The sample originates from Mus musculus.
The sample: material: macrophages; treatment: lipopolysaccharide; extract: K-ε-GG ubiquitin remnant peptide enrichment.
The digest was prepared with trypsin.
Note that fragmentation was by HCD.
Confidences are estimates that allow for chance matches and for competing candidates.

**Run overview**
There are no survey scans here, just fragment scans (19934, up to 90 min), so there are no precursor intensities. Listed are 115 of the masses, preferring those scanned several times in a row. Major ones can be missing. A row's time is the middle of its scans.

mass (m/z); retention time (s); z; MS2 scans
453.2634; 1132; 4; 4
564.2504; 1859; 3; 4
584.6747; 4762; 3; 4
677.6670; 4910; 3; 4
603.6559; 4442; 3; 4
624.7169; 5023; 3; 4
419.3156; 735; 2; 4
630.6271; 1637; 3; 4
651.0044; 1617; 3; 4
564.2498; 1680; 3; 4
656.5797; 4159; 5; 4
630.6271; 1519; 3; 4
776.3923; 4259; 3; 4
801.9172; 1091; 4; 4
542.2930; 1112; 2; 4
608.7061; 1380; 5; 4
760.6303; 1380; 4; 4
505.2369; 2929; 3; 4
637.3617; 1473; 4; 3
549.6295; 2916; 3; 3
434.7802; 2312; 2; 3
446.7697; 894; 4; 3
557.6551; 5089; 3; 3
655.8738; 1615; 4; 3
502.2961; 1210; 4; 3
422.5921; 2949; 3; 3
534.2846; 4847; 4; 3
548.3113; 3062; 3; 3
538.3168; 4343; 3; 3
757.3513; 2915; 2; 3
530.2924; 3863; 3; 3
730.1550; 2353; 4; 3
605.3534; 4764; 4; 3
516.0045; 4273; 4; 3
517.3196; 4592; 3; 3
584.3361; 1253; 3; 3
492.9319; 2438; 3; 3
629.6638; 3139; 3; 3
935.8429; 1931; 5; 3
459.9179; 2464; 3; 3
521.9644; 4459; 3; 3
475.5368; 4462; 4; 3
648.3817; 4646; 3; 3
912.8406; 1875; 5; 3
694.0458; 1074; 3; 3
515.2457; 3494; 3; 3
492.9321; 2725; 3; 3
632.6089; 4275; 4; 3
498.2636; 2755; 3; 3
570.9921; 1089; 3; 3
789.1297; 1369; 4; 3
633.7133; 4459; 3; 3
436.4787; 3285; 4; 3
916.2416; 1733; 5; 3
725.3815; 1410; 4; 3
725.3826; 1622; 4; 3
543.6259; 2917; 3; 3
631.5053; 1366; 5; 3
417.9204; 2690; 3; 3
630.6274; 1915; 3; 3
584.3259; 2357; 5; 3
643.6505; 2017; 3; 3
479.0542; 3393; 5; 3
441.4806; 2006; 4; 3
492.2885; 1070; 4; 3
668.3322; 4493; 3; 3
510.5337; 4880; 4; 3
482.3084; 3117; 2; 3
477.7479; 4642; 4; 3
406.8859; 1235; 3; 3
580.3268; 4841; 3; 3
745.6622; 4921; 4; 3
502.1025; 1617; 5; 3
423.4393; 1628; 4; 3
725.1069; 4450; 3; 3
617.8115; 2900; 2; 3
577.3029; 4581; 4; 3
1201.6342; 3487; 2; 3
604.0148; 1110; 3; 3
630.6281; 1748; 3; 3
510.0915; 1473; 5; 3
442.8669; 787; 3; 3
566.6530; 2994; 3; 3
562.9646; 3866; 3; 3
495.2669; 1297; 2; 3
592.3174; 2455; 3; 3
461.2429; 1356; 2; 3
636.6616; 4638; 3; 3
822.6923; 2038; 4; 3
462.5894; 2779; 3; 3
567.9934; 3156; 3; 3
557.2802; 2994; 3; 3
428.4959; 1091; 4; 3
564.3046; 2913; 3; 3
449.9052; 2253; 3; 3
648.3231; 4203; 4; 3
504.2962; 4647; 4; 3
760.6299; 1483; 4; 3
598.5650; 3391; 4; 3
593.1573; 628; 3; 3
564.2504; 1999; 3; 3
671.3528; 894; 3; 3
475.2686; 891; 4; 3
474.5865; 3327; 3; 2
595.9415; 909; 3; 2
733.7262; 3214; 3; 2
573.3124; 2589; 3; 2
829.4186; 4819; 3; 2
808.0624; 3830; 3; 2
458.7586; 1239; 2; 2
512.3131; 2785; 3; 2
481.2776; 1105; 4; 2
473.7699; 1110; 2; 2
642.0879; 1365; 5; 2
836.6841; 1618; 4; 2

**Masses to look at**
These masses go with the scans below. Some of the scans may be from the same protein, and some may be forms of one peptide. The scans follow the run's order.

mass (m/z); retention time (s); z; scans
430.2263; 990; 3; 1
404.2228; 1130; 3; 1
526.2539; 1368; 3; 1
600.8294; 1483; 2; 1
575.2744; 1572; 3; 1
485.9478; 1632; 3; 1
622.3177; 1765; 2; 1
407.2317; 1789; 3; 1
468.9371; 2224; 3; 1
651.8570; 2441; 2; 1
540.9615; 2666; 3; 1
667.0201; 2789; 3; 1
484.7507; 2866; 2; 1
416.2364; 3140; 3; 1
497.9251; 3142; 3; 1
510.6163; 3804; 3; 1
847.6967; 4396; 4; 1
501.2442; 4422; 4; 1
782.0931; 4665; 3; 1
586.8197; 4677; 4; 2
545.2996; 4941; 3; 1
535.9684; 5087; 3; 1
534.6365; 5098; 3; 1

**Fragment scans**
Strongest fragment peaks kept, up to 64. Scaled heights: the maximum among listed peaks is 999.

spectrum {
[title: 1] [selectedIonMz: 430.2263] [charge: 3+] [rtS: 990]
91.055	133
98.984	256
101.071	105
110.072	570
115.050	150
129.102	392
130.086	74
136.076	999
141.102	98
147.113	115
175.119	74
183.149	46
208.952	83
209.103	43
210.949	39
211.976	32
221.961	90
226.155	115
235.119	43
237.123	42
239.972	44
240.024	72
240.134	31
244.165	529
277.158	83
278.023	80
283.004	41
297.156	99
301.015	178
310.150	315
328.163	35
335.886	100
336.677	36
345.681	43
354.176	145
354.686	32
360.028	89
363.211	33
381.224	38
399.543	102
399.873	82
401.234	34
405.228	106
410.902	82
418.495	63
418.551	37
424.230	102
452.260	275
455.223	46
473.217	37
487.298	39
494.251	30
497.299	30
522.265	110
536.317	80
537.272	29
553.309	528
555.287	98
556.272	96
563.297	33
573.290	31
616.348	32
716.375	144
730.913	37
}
Candidate: QK(+114.04)TTYTAHPK
Confidence: high
Marked peaks:
147.113: y1
244.165: y2
381.224: y3
452.260: y4
553.309: y5
277.158: y5 2+
716.375: y6
129.102: y1-H2O
130.086: y1-NH3
226.155: y2-H2O
363.211: y3-H2O
354.176: b2-NH3
455.223: b3-NH3
555.287: b4-H2O
556.272: b4-NH3
101.071: a1
209.103: int(AH)
235.119: int(HP)
310.150: int(TAH)
473.217: int(YTAH)
110.072: imm H
136.076: imm Y

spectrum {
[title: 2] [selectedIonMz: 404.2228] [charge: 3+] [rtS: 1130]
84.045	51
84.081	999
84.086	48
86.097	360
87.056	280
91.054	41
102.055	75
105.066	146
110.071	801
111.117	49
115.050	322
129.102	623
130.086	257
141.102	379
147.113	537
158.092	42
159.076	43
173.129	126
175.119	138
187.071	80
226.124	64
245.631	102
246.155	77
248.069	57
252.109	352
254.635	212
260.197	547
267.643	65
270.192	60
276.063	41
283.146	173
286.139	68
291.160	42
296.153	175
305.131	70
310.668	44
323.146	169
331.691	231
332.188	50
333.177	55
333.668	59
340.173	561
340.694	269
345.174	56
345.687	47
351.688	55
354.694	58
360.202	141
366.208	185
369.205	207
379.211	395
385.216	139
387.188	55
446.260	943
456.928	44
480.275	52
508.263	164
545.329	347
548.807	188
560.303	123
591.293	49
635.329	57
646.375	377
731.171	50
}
Candidate: HNAK(+114.04)TVGEIK
Confidence: high
Marked peaks:
147.113: y1
260.197: y2
446.260: y4
545.329: y5
646.375: y6
480.275: y8 2+
252.109: b2
323.146: b3
283.146: b4 2+
333.668: b5 2+
129.102: y1-H2O
130.086: y1-NH3
286.139: int(VGE)
387.188: int(TVGE)
84.045: imm E-H2O
84.081: imm K-NH3
86.097: imm L/I
87.056: imm N
102.055: imm E
110.071: imm H

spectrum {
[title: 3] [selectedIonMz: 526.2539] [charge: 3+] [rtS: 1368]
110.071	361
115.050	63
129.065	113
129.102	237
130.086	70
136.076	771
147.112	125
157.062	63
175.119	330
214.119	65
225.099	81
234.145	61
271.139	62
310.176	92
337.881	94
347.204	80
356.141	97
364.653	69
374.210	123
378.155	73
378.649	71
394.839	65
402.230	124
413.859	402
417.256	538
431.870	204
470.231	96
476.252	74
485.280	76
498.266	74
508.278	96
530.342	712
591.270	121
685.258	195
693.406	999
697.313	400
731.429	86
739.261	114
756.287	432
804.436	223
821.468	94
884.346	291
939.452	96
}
Candidate: NSSHSDGAQYIK(+114.04)R
Confidence: high
Marked peaks:
175.119: y1
417.256: y2
530.342: y3
693.406: y4
347.204: y4 2+
821.468: y5
685.258: b7
756.287: b8
378.649: b8 2+
884.346: b9
804.436: y5-NH3
739.261: b8-NH3
129.065: int(GA)
225.099: int(SH)
476.252: int(AQYI)
110.071: imm H
136.076: imm Y

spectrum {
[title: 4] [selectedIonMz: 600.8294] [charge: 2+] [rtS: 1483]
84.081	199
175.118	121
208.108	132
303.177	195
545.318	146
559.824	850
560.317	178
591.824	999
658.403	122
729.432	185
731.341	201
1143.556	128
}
Candidate: QPVM(+15.99)AIK(+114.04)GAR
Confidence: high
Marked peaks:
175.118: y1
303.177: y3
545.318: y4
658.403: y5
729.432: y6
208.108: b2-H2O
591.824: precursor-H2O 2+

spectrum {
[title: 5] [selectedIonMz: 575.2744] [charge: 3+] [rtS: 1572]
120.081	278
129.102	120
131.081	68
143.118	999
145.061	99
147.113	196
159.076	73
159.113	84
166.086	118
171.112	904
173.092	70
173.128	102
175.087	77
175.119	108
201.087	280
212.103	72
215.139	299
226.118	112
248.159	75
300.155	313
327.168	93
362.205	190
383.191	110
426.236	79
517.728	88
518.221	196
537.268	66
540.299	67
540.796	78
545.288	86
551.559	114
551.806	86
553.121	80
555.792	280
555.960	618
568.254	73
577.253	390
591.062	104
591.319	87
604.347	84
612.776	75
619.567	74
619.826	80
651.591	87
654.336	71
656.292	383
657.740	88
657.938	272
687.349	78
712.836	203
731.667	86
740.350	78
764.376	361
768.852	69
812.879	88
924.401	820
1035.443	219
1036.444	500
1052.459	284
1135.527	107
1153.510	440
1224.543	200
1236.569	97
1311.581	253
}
Candidate: VAELSATQC(+57.02)C(+57.02)K(+114.04)NTK
Confidence: high
Marked peaks:
147.113: y1
248.159: y2
362.205: y3
604.347: y4
764.376: y5
924.401: y6
1052.459: y7
1153.510: y8
577.253: y8 2+
1224.543: y9
612.776: y9 2+
1311.581: y10
656.292: y10 2+
712.836: y11 2+
812.879: y13 2+
171.112: b2
300.155: b3
129.102: y1-H2O
173.092: y3-NH3 2+
1035.443: y7-NH3
517.728: y7-H2O 2+
518.221: y7-NH3 2+
568.254: y8-H2O 2+
768.852: y12-NH3 2+
654.336: b7-H2O
143.118: a2
131.081: int(SA-CO)
159.076: int(SA)
201.087: int(AE)

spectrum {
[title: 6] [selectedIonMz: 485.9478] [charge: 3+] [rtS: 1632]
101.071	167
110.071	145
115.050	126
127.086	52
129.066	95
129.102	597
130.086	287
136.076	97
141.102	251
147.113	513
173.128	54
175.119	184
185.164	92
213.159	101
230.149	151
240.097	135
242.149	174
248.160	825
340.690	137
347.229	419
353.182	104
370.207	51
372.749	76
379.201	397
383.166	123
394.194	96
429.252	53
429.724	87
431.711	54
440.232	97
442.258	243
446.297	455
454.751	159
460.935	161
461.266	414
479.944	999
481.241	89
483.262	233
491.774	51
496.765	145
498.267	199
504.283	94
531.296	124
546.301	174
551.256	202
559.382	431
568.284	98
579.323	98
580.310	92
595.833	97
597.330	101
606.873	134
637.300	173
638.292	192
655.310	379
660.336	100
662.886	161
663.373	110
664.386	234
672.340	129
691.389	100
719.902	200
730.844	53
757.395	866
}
Candidate: QDRPASK(+114.04)LVVTK
Confidence: high
Marked peaks:
147.113: y1
248.160: y2
347.229: y3
446.297: y4
559.382: y5
606.873: y10 2+
664.386: y11 2+
568.284: b5
655.310: b6
129.102: y1-H2O
130.086: y1-NH3
230.149: y2-H2O
383.166: b3-NH3
551.256: b5-NH3
637.300: b6-H2O
638.292: b6-NH3
496.765: b8-H2O 2+
546.301: b9-H2O 2+
595.833: b10-H2O 2+
101.071: a1
479.944: precursor-H2O 3+
185.164: int(LV-CO)
213.159: int(LV)
498.267: int(PASK(+114.04))

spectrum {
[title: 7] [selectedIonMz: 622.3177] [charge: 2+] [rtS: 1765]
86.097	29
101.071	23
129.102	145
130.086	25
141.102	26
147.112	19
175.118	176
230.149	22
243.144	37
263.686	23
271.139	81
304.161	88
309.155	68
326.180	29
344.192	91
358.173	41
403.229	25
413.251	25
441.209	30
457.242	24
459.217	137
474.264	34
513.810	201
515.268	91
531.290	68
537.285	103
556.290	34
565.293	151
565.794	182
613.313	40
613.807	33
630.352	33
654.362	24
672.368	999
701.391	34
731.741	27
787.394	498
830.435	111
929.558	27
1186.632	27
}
Candidate: (+42.01)-ATK(+114.04)DPTAVER
Confidence: high
Marked peaks:
175.118: y1
304.161: y2
403.229: y3
474.264: y4
672.368: y6
787.394: y7
515.268: y8 2+
565.794: y9 2+
457.242: b3
654.362: y6-H2O
613.313: precursor-H2O 2+
613.807: precursor-NH3 2+
326.180: int(TK(+114.04)-H2O)
344.192: int(TK(+114.04))
358.173: int(K(+114.04)D)
441.209: int(TK(+114.04)D-H2O)
459.217: int(TK(+114.04)D)

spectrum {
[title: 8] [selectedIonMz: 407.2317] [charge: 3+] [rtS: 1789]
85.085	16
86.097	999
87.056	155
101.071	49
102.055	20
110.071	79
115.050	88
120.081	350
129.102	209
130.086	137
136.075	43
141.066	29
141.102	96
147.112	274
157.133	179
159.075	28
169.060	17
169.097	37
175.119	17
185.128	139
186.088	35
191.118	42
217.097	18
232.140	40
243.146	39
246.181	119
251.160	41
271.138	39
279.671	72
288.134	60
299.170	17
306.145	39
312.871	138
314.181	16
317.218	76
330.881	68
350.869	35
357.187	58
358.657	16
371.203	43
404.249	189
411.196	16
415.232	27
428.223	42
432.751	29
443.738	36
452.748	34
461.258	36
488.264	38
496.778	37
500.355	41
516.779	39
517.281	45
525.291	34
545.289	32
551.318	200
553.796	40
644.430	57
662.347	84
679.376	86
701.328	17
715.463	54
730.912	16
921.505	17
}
Candidate: IANK(+114.04)QFSAVK
Confidence: high
Marked peaks:
147.112: y1
246.181: y2
317.218: y3
404.249: y4
551.318: y5
679.376: y6
921.505: y7
461.258: y7 2+
553.796: y9 2+
185.128: b2
299.170: b3
129.102: y1-H2O
130.086: y1-NH3
662.347: y6-NH3
452.748: y7-NH3 2+
545.289: y9-NH3 2+
157.133: a2
141.066: int(SA-H2O)
159.075: int(SA)
186.088: int(AN)
288.134: int(FSA-H2O)
306.145: int(FSA)
357.187: int(NK(+114.04))
371.203: int(K(+114.04)Q)
428.223: int(ANK(+114.04))
86.097: imm L/I
87.056: imm N
101.071: imm Q
120.081: imm F

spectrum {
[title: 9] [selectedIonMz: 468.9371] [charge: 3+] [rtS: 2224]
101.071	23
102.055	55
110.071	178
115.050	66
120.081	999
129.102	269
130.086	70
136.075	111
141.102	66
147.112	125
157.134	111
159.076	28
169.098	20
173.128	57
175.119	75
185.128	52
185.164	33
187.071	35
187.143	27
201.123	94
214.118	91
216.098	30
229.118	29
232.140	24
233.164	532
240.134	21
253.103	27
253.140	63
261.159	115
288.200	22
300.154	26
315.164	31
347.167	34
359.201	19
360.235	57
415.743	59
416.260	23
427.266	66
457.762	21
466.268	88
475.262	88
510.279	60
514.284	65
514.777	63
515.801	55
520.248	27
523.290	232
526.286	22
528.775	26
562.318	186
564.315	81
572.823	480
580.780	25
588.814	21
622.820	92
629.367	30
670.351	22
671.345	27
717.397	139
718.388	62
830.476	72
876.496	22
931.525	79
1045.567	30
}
Candidate: FIVNTLK(+114.04)DGRK
Confidence: high
Marked peaks:
147.112: y1
475.262: y4
717.397: y5
359.201: y5 2+
830.476: y6
415.743: y6 2+
931.525: y7
466.268: y7 2+
572.823: y9 2+
629.367: y10 2+
261.159: b2
360.235: b3
1045.567: b8
523.290: b8 2+
129.102: y1-H2O
130.086: y1-NH3
457.762: y7-NH3 2+
564.315: y9-NH3 2+
514.284: b8-H2O 2+
514.777: b8-NH3 2+
233.164: a2
214.118: int(VN)
216.098: int(NT)
315.164: int(VNT)
120.081: imm F

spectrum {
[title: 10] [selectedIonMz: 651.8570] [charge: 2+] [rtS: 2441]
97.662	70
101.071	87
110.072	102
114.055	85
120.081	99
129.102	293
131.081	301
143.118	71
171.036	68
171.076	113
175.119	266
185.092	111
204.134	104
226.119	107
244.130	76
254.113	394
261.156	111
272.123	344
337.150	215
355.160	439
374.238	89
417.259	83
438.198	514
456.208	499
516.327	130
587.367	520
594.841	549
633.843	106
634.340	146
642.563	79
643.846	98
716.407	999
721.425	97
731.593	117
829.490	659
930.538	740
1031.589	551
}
Candidate: (+42.01)-AGTTTIEAVK(+114.04)R
Confidence: high
Marked peaks:
175.119: y1
417.259: y2
516.327: y3
587.367: y4
716.407: y5
829.490: y6
930.538: y7
1031.589: y8
114.055: b1
171.076: b2
272.123: b3
254.113: b3-H2O
355.160: b4-H2O
456.208: b5-H2O
244.130: a3

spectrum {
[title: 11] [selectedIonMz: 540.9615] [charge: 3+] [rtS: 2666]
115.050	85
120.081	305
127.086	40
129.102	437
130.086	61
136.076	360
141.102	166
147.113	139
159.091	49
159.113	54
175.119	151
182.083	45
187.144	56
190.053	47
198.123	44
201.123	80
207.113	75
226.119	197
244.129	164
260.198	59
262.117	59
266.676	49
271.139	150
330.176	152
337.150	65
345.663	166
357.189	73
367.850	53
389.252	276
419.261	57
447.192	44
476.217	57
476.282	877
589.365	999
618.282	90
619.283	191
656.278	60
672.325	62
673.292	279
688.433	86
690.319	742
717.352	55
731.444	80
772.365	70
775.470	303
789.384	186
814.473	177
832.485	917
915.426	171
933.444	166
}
Candidate: DKNFNAVGSVLSK(+114.04)K
Confidence: high
Marked peaks:
147.113: y1
389.252: y2
476.282: y3
589.365: y4
688.433: y5
775.470: y6
832.485: y7
244.129: b2
619.283: b5
690.319: b6
345.663: b6 2+
789.384: b7
933.444: b9
129.102: y1-H2O
130.086: y1-NH3
814.473: y7-H2O
226.119: b2-H2O
673.292: b6-NH3
337.150: b6-NH3 2+
772.365: b7-NH3
915.426: b9-H2O
330.176: a3
201.123: int(LS)
262.117: int(NF)
120.081: imm F

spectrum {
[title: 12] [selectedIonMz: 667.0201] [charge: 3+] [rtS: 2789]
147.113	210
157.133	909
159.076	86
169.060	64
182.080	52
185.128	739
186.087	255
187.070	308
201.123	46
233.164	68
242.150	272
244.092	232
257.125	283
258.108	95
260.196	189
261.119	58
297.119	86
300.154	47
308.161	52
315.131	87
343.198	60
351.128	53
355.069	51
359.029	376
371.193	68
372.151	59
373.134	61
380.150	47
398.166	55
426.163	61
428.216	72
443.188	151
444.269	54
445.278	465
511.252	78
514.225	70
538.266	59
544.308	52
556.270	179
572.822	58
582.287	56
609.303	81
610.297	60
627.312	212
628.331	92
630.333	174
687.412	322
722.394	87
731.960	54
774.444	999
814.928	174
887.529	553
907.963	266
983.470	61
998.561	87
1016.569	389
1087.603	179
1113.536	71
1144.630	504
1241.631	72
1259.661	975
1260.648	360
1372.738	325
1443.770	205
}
Candidate: LAGEGQAIDGAELSK(+114.04)GQLK
Confidence: high
Marked peaks:
147.113: y1
260.196: y2
445.278: y4
687.412: y5
774.444: y6
887.529: y7
444.269: y7 2+
1016.569: y8
1087.603: y9
544.308: y9 2+
1144.630: y10
572.822: y10 2+
1259.661: y11
630.333: y11 2+
1372.738: y12
1443.770: y13
722.394: y13 2+
814.928: y15 2+
907.963: y17 2+
185.128: b2
242.150: b3
371.193: b4
428.216: b5
556.270: b6
627.312: b7
983.470: b11
998.561: y8-H2O
1241.631: y11-H2O
538.266: b6-H2O
609.303: b7-H2O
157.133: a2
343.198: a4
159.076: int(GE-CO)
169.060: int(GE-H2O)
186.087: int(GQ)
187.070: int(GE)
201.123: int(LS)
244.092: int(GEG)
257.125: int(GQA)
258.108: int(AGE)
297.119: int(EGQ-H2O)
300.154: int(AID)
315.131: int(EGQ)
372.151: int(GEGQ)
373.134: int(DGAE)

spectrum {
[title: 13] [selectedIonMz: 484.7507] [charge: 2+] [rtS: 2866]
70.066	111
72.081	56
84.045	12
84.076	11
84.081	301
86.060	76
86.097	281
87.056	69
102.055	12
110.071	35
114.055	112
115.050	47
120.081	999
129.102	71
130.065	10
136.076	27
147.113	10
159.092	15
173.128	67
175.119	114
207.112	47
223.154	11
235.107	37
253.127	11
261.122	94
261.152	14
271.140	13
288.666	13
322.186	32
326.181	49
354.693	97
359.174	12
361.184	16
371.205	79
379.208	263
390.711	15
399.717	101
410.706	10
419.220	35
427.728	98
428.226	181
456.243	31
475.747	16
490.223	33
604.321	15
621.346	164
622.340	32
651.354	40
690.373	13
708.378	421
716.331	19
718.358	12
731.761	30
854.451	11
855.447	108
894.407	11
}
Candidate: (+42.01)-AFSK(+114.04)GFR
Confidence: high
Marked peaks:
175.119: y1
322.186: y2
379.208: y3
621.346: y4
708.378: y5
354.693: y5 2+
855.447: y6
428.226: y6 2+
114.055: b1
261.122: b2
604.321: y4-NH3
690.373: y5-H2O
419.220: y6-H2O 2+
86.060: a1
475.747: precursor-H2O 2+
207.112: int(FS-CO)
235.107: int(FS)
120.081: imm F

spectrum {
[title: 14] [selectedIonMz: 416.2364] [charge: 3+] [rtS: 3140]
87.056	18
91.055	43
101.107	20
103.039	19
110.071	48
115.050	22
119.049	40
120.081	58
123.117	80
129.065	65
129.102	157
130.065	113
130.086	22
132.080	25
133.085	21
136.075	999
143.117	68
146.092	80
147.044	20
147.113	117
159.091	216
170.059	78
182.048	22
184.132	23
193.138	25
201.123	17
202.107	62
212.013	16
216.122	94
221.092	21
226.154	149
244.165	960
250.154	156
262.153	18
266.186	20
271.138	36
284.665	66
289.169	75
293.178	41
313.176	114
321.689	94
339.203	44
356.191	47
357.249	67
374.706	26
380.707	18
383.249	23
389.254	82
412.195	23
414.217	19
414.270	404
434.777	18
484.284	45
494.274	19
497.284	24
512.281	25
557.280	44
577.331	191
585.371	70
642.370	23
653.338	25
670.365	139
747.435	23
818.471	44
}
Candidate: WK(+114.04)AGLYGLPK
Confidence: high
Marked peaks:
147.113: y1
244.165: y2
357.249: y3
414.270: y4
577.331: y5
289.169: y5 2+
747.435: y7
818.471: y8
557.280: b4
670.365: b5
129.102: y1-H2O
130.086: y1-NH3
226.154: y2-H2O
412.195: b2-NH3
653.338: b5-NH3
642.370: a5
129.065: int(AG)
221.092: int(YG)
484.284: int(K(+114.04)AGL)
101.107: imm K
136.075: imm Y
159.091: imm W

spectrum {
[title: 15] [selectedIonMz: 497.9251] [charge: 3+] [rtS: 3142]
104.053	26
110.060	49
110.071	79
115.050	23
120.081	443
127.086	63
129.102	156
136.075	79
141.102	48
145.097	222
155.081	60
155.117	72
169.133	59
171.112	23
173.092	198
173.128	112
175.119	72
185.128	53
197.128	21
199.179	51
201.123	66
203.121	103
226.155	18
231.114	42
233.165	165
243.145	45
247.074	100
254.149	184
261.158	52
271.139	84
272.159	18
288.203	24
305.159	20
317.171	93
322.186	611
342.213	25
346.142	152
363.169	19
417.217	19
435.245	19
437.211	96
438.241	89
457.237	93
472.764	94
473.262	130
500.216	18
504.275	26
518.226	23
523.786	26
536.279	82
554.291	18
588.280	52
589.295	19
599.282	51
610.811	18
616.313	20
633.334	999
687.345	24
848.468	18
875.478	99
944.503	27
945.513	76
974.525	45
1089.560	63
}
Candidate: ATVMDVK(+114.04)PVDFR
Confidence: high
Marked peaks:
175.119: y1
322.186: y2
437.211: y3
536.279: y4
633.334: y5
317.171: y5 2+
875.478: y6
438.241: y6 2+
974.525: y7
1089.560: y8
610.811: y9 2+
173.092: b2
272.159: b3
518.226: b5
305.159: y2-NH3
616.313: y5-NH3
155.081: b2-H2O
254.149: b3-H2O
500.216: b5-H2O
599.282: b6-H2O
145.097: a2
169.133: int(PV-CO)
173.128: int(TV-CO)
197.128: int(PV)
201.123: int(TV)
203.121: int(VM-CO)
231.114: int(VM)
247.074: int(MD)
342.213: int(VK(+114.04))
346.142: int(VMD)
457.237: int(DVK(+114.04))
554.291: int(DVK(+114.04)P)
588.280: int(MDVK(+114.04))
104.053: imm M
120.081: imm F

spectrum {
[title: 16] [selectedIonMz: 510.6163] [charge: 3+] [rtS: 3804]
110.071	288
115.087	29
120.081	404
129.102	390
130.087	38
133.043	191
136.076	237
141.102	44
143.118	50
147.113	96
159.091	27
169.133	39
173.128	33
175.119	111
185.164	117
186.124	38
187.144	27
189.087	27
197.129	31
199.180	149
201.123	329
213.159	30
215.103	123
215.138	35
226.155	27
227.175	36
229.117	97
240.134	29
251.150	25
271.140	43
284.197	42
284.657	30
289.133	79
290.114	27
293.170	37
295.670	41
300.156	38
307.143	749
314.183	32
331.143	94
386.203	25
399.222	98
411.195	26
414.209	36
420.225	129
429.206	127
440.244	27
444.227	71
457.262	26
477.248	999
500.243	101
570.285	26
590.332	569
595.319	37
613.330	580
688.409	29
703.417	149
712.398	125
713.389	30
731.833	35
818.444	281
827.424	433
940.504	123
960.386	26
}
Candidate: AK(+114.04)DALVDIIGIC(+57.02)K
Confidence: high
Marked peaks:
147.113: y1
307.143: y2
420.225: y3
477.248: y4
590.332: y5
295.670: y5 2+
703.417: y6
818.444: y7
314.183: b2
429.206: b3
500.243: b4
613.330: b5
712.398: b6
827.424: b7
940.504: b8
129.102: y1-H2O
130.087: y1-NH3
289.133: y2-H2O
290.114: y2-NH3
411.195: b3-H2O
595.319: b5-H2O
185.164: int(LV-CO)
199.180: int(II-CO)
201.123: int(DI-CO)
213.159: int(LV)
215.103: int(VD)
227.175: int(II)
229.117: int(DI)
284.197: int(ALV)
300.156: int(DAL)
331.143: int(GIC(+57.02))
399.222: int(DALV)
444.227: int(IGIC(+57.02))
133.043: imm C(cam)

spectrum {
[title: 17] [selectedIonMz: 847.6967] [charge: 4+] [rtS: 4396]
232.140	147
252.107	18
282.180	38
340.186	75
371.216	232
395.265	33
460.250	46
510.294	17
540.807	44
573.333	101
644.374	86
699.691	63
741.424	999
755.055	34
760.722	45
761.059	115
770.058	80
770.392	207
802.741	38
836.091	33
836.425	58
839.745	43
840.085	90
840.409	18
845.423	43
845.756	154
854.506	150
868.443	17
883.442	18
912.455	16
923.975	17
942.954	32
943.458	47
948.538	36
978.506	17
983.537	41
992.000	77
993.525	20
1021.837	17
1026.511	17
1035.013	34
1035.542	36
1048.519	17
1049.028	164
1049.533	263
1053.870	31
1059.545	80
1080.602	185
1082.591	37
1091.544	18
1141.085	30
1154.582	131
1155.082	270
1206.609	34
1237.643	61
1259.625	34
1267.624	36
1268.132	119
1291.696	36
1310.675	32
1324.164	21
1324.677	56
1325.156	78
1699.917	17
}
Candidate: VLLSLEHGVW(+31.99)APNLHFHNPNPEIPALLDGR
Confidence: low
Marked peaks:
232.140: y2
460.250: y4
573.333: y5
644.374: y6
741.424: y7
371.216: y7 2+
854.506: y8
983.537: y9
1080.602: y10
540.807: y10 2+
1291.696: y12
845.423: y15 2+
948.538: b9
1237.643: b11
992.000: b17 2+
1049.028: b18 2+
699.691: b18 3+
1154.582: b20 2+
770.058: b20 3+
1267.624: b22 2+
1324.164: b23 2+
836.425: y15-H2O 2+
395.265: b4-H2O
252.107: int(HN)
282.180: int(IPA)
340.186: int(PEI)
510.294: int(PALLD)
770.392: b20 3+ isotope
1049.533: b18 2+ isotope
1155.082: b20 2+ isotope
1324.677: b23 2+ isotope

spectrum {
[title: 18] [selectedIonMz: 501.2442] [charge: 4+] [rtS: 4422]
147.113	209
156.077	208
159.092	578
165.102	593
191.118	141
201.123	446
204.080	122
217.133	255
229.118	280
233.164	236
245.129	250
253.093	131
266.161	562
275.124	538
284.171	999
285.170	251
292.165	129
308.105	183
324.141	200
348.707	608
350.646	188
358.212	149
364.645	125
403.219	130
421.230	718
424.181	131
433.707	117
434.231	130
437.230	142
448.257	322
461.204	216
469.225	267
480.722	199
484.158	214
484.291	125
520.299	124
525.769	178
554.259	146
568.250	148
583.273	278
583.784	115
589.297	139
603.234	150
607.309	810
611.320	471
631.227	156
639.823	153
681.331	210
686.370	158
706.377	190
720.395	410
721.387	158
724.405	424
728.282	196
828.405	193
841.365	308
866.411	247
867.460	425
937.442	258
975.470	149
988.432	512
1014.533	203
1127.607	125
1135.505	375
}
Candidate: FC(+57.02)ADHPFLFFIWHHK
Confidence: high
Marked peaks:
147.113: y1
284.171: y2
421.230: y3
607.309: y4
720.395: y5
867.460: y6
434.231: y6 2+
1014.533: y7
1127.607: y8
686.370: y10 2+
308.105: b2
631.227: b5
728.282: b6
364.645: b6 2+
988.432: b8
1135.505: b9
568.250: b9 2+
266.161: y2-H2O
403.219: y3-H2O
589.297: y4-H2O
603.234: a5
358.212: int(PFL)
437.230: int(IWH)
461.204: int(WHH)
484.158: int(C(+57.02)ADH)
159.092: imm W

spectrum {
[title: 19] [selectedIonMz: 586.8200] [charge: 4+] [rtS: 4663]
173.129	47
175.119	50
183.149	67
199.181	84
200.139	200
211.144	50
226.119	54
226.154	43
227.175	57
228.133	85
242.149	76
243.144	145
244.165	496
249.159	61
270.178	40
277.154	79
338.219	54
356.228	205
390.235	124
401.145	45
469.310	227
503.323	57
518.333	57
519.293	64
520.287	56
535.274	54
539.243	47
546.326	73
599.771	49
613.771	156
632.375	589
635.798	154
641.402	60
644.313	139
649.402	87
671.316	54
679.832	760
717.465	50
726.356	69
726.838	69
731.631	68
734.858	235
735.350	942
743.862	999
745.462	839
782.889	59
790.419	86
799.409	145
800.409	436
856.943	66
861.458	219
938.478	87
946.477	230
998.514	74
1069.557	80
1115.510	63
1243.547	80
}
Candidate: NKILYLIQAW(+31.99)AHAFRNEPK
Confidence: fairly high
Marked peaks:
244.165: y2
790.419: y6
861.458: y7
998.514: y8
1069.557: y9
535.274: y9 2+
644.313: y10 2+
679.832: y11 2+
743.862: y12 2+
800.409: y13 2+
856.943: y14 2+
938.478: y15 2+
243.144: b2
356.228: b3
469.310: b4
632.375: b5
745.462: b6
635.798: y10-NH3 2+
671.316: y11-NH3 2+
734.858: y12-H2O 2+
735.350: y12-NH3 2+
226.119: b2-NH3
338.219: b3-H2O
226.154: b4-H2O 2+
717.465: a6
199.181: int(IL-CO)
227.175: int(IL)
242.149: int(IQ)
249.159: int(LY-CO)
277.154: int(LY)
390.235: int(ILY)
503.323: int(ILYL)
518.333: int(KILY)

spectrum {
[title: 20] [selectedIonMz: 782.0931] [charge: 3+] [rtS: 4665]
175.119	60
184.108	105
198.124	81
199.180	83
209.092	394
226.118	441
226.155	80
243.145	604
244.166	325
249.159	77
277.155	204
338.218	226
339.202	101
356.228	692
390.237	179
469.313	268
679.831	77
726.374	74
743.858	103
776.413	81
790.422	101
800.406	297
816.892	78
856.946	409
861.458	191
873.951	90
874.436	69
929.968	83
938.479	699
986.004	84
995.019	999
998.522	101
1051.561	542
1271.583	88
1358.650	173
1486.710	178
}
Same neutral mass as scan 19, in a different charge state and at about the same time. Recurring here: that scan's y6, y7, y8, y11 2+, y12 2+, y13 2+, y14 2+ and y15 2+.
Candidate: NKILYLIQAW(+31.99)AHAFRNEPK
Confidence: fairly high
Marked peaks:
244.166: y2
790.422: y6
861.458: y7
998.522: y8
1358.650: y11
679.831: y11 2+
1486.710: y12
743.858: y12 2+
800.406: y13 2+
856.946: y14 2+
938.479: y15 2+
995.019: y16 2+
1051.561: y17 2+
243.145: b2
356.228: b3
469.313: b4
929.968: y15-NH3 2+
986.004: y16-H2O 2+
226.118: b2-NH3
338.218: b3-H2O
339.202: b3-NH3
226.155: b4-H2O 2+
776.413: precursor-NH3 3+
249.159: int(LY-CO)
277.155: int(LY)
390.237: int(ILY)

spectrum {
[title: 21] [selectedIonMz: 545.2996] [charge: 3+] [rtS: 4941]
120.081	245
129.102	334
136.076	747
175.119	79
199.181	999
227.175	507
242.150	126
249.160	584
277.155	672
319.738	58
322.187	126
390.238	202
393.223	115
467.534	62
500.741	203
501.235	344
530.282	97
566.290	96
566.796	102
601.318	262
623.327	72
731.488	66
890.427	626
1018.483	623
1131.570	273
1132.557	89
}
Candidate: ILYLIQAW(+31.99)AHAFR
Confidence: fairly high
Marked peaks:
175.119: y1
322.187: y2
393.223: y3
530.282: y4
601.318: y5
890.427: y7
1018.483: y8
1131.570: y9
566.290: y9 2+
227.175: b2
390.238: b3
501.235: y8-NH3 2+
199.181: a2
242.150: int(IQ)
249.160: int(LY-CO)
277.155: int(LY)
120.081: imm F
136.076: imm Y
566.796: y9 2+ isotope

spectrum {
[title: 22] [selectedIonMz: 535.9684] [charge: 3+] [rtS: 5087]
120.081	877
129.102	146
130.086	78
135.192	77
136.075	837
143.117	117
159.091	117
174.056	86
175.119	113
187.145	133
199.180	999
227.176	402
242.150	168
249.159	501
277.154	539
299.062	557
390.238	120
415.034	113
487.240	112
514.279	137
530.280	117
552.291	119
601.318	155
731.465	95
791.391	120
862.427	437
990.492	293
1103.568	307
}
Compared with scan 21, this peptide measures about 27.99 Da lighter. The peaks in common include scan 21's b2, b3, y1, y4 and y5. Moved by the same mass, divided by the ion's charge: scan 21's y7 to 862.427, y8 to 990.492, y9 to 1103.568, y9 2+ to 552.291.
Candidate: ILYLIQAW(+3.99)AHAFR
Confidence: fairly high
Marked peaks:
175.119: y1
530.280: y4
601.318: y5
791.391: y6
862.427: y7
990.492: y8
1103.568: y9
552.291: y9 2+
227.176: b2
390.238: b3
487.240: y8-NH3 2+
199.180: a2
242.150: int(IQ)
249.159: int(LY-CO)
277.154: int(LY)
120.081: imm F
136.075: imm Y
159.091: imm W

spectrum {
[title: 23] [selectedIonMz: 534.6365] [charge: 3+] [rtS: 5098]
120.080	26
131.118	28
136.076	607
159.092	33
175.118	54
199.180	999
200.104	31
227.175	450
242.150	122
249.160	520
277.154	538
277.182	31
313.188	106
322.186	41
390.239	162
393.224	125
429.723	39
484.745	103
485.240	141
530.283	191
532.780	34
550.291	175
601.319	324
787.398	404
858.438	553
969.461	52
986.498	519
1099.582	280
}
Compared with scan 22, this peptide measures about 4.00 Da lighter. Recurring here: that scan's b2, b3, y1, y4 and y5. Shifted by that mass, divided by the ion's charge: scan 22's y6 to 787.398, y7 to 858.438, y8 to 986.498, y9 to 1099.582, y9 2+ to 550.291.
Candidate: ILYLIQAWAHAFR
Confidence: high
Marked peaks:
175.118: y1
322.186: y2
393.224: y3
530.283: y4
601.319: y5
787.398: y6
858.438: y7
429.723: y7 2+
986.498: y8
1099.582: y9
550.291: y9 2+
227.175: b2
390.239: b3
969.461: y8-NH3
485.240: y8-NH3 2+
199.180: a2
200.104: int(QA)
242.150: int(IQ)
249.160: int(LY-CO)
277.154: int(LY)
313.188: int(IQA)
120.080: imm F
136.076: imm Y
159.092: imm W

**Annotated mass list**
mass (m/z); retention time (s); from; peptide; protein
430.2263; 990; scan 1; QK(+114.04)TTYTAHPK; Hgs
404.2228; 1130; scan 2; HNAK(+114.04)TVGEIK; Vps33a
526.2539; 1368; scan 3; NSSHSDGAQYIK(+114.04)R; Dcaf8
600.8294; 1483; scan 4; QPVM(+15.99)AIK(+114.04)GAR; Rpa1
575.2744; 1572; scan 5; VAELSATQC(+57.02)C(+57.02)K(+114.04)NTK; Dcaf8
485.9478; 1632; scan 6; QDRPASK(+114.04)LVVTK; Dcaf8
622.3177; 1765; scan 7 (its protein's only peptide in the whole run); (+42.01)-ATK(+114.04)DPTAVER; Rufy2 (rests on one peptide)
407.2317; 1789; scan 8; IANK(+114.04)QFSAVK; Rpa1
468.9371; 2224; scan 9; FIVNTLK(+114.04)DGRK; Rpa1
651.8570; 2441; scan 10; (+42.01)-AGTTTIEAVK(+114.04)R; Tpm3-rs7
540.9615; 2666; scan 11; DKNFNAVGSVLSK(+114.04)K; Vps33a
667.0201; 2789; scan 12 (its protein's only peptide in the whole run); LAGEGQAIDGAELSK(+114.04)GQLK; Wdr37 (rests on one peptide)
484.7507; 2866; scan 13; (+42.01)-AFSK(+114.04)GFR; Synj1
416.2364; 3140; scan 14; WK(+114.04)AGLYGLPK; Fasn
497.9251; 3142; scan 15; ATVMDVK(+114.04)PVDFR; Rpa1
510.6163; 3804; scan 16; AK(+114.04)DALVDIIGIC(+57.02)K; Rpa1
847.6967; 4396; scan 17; VLLSLEHGVW(+31.99)APNLHFHNPNPEIPALLDGR (only a guess); Fasn, if the peptide is right
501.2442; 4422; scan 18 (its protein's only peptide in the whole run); FC(+57.02)ADHPFLFFIWHHK; Serpinb8 (rests on one peptide)
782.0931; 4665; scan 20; NKILYLIQAW(+31.99)AHAFRNEPK; Hgs
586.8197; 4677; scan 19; NKILYLIQAW(+31.99)AHAFRNEPK; Hgs
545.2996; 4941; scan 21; ILYLIQAW(+31.99)AHAFR; Hgs
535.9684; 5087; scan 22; ILYLIQAW(+3.99)AHAFR; Hgs
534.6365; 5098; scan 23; ILYLIQAWAHAFR; Hgs

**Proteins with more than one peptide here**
- Scans 1, 19, 20, 21, 22 and 23: 3 peptides of Hepatocyte growth factor-regulated tyrosine kinase substrate (Hgs, Q99LI8). These scans cover residues 106-124 and 282-291 of its 775 residues.
- Scans 2 and 11: 2 peptides of Vacuolar protein sorting-associated protein 33A (Vps33a, Q9D2N9). These scans cover residues 303-316 and 328-337 of its 598 residues.
- Scans 3, 5 and 6: 3 peptides of DDB1- and CUL4-associated factor 8 (Dcaf8, Q8N7N5). These scans cover residues 258-271, 309-320 and 409-421 of its 591 residues.
- Scans 4, 8, 9, 15 and 16: 5 peptides of Replication protein A 70 kDa DNA-binding subunit (Rpa1, Q8VEE4). These scans cover residues 82-92, 273-282, 321-333, 382-391 and 598-609 of its 623 residues.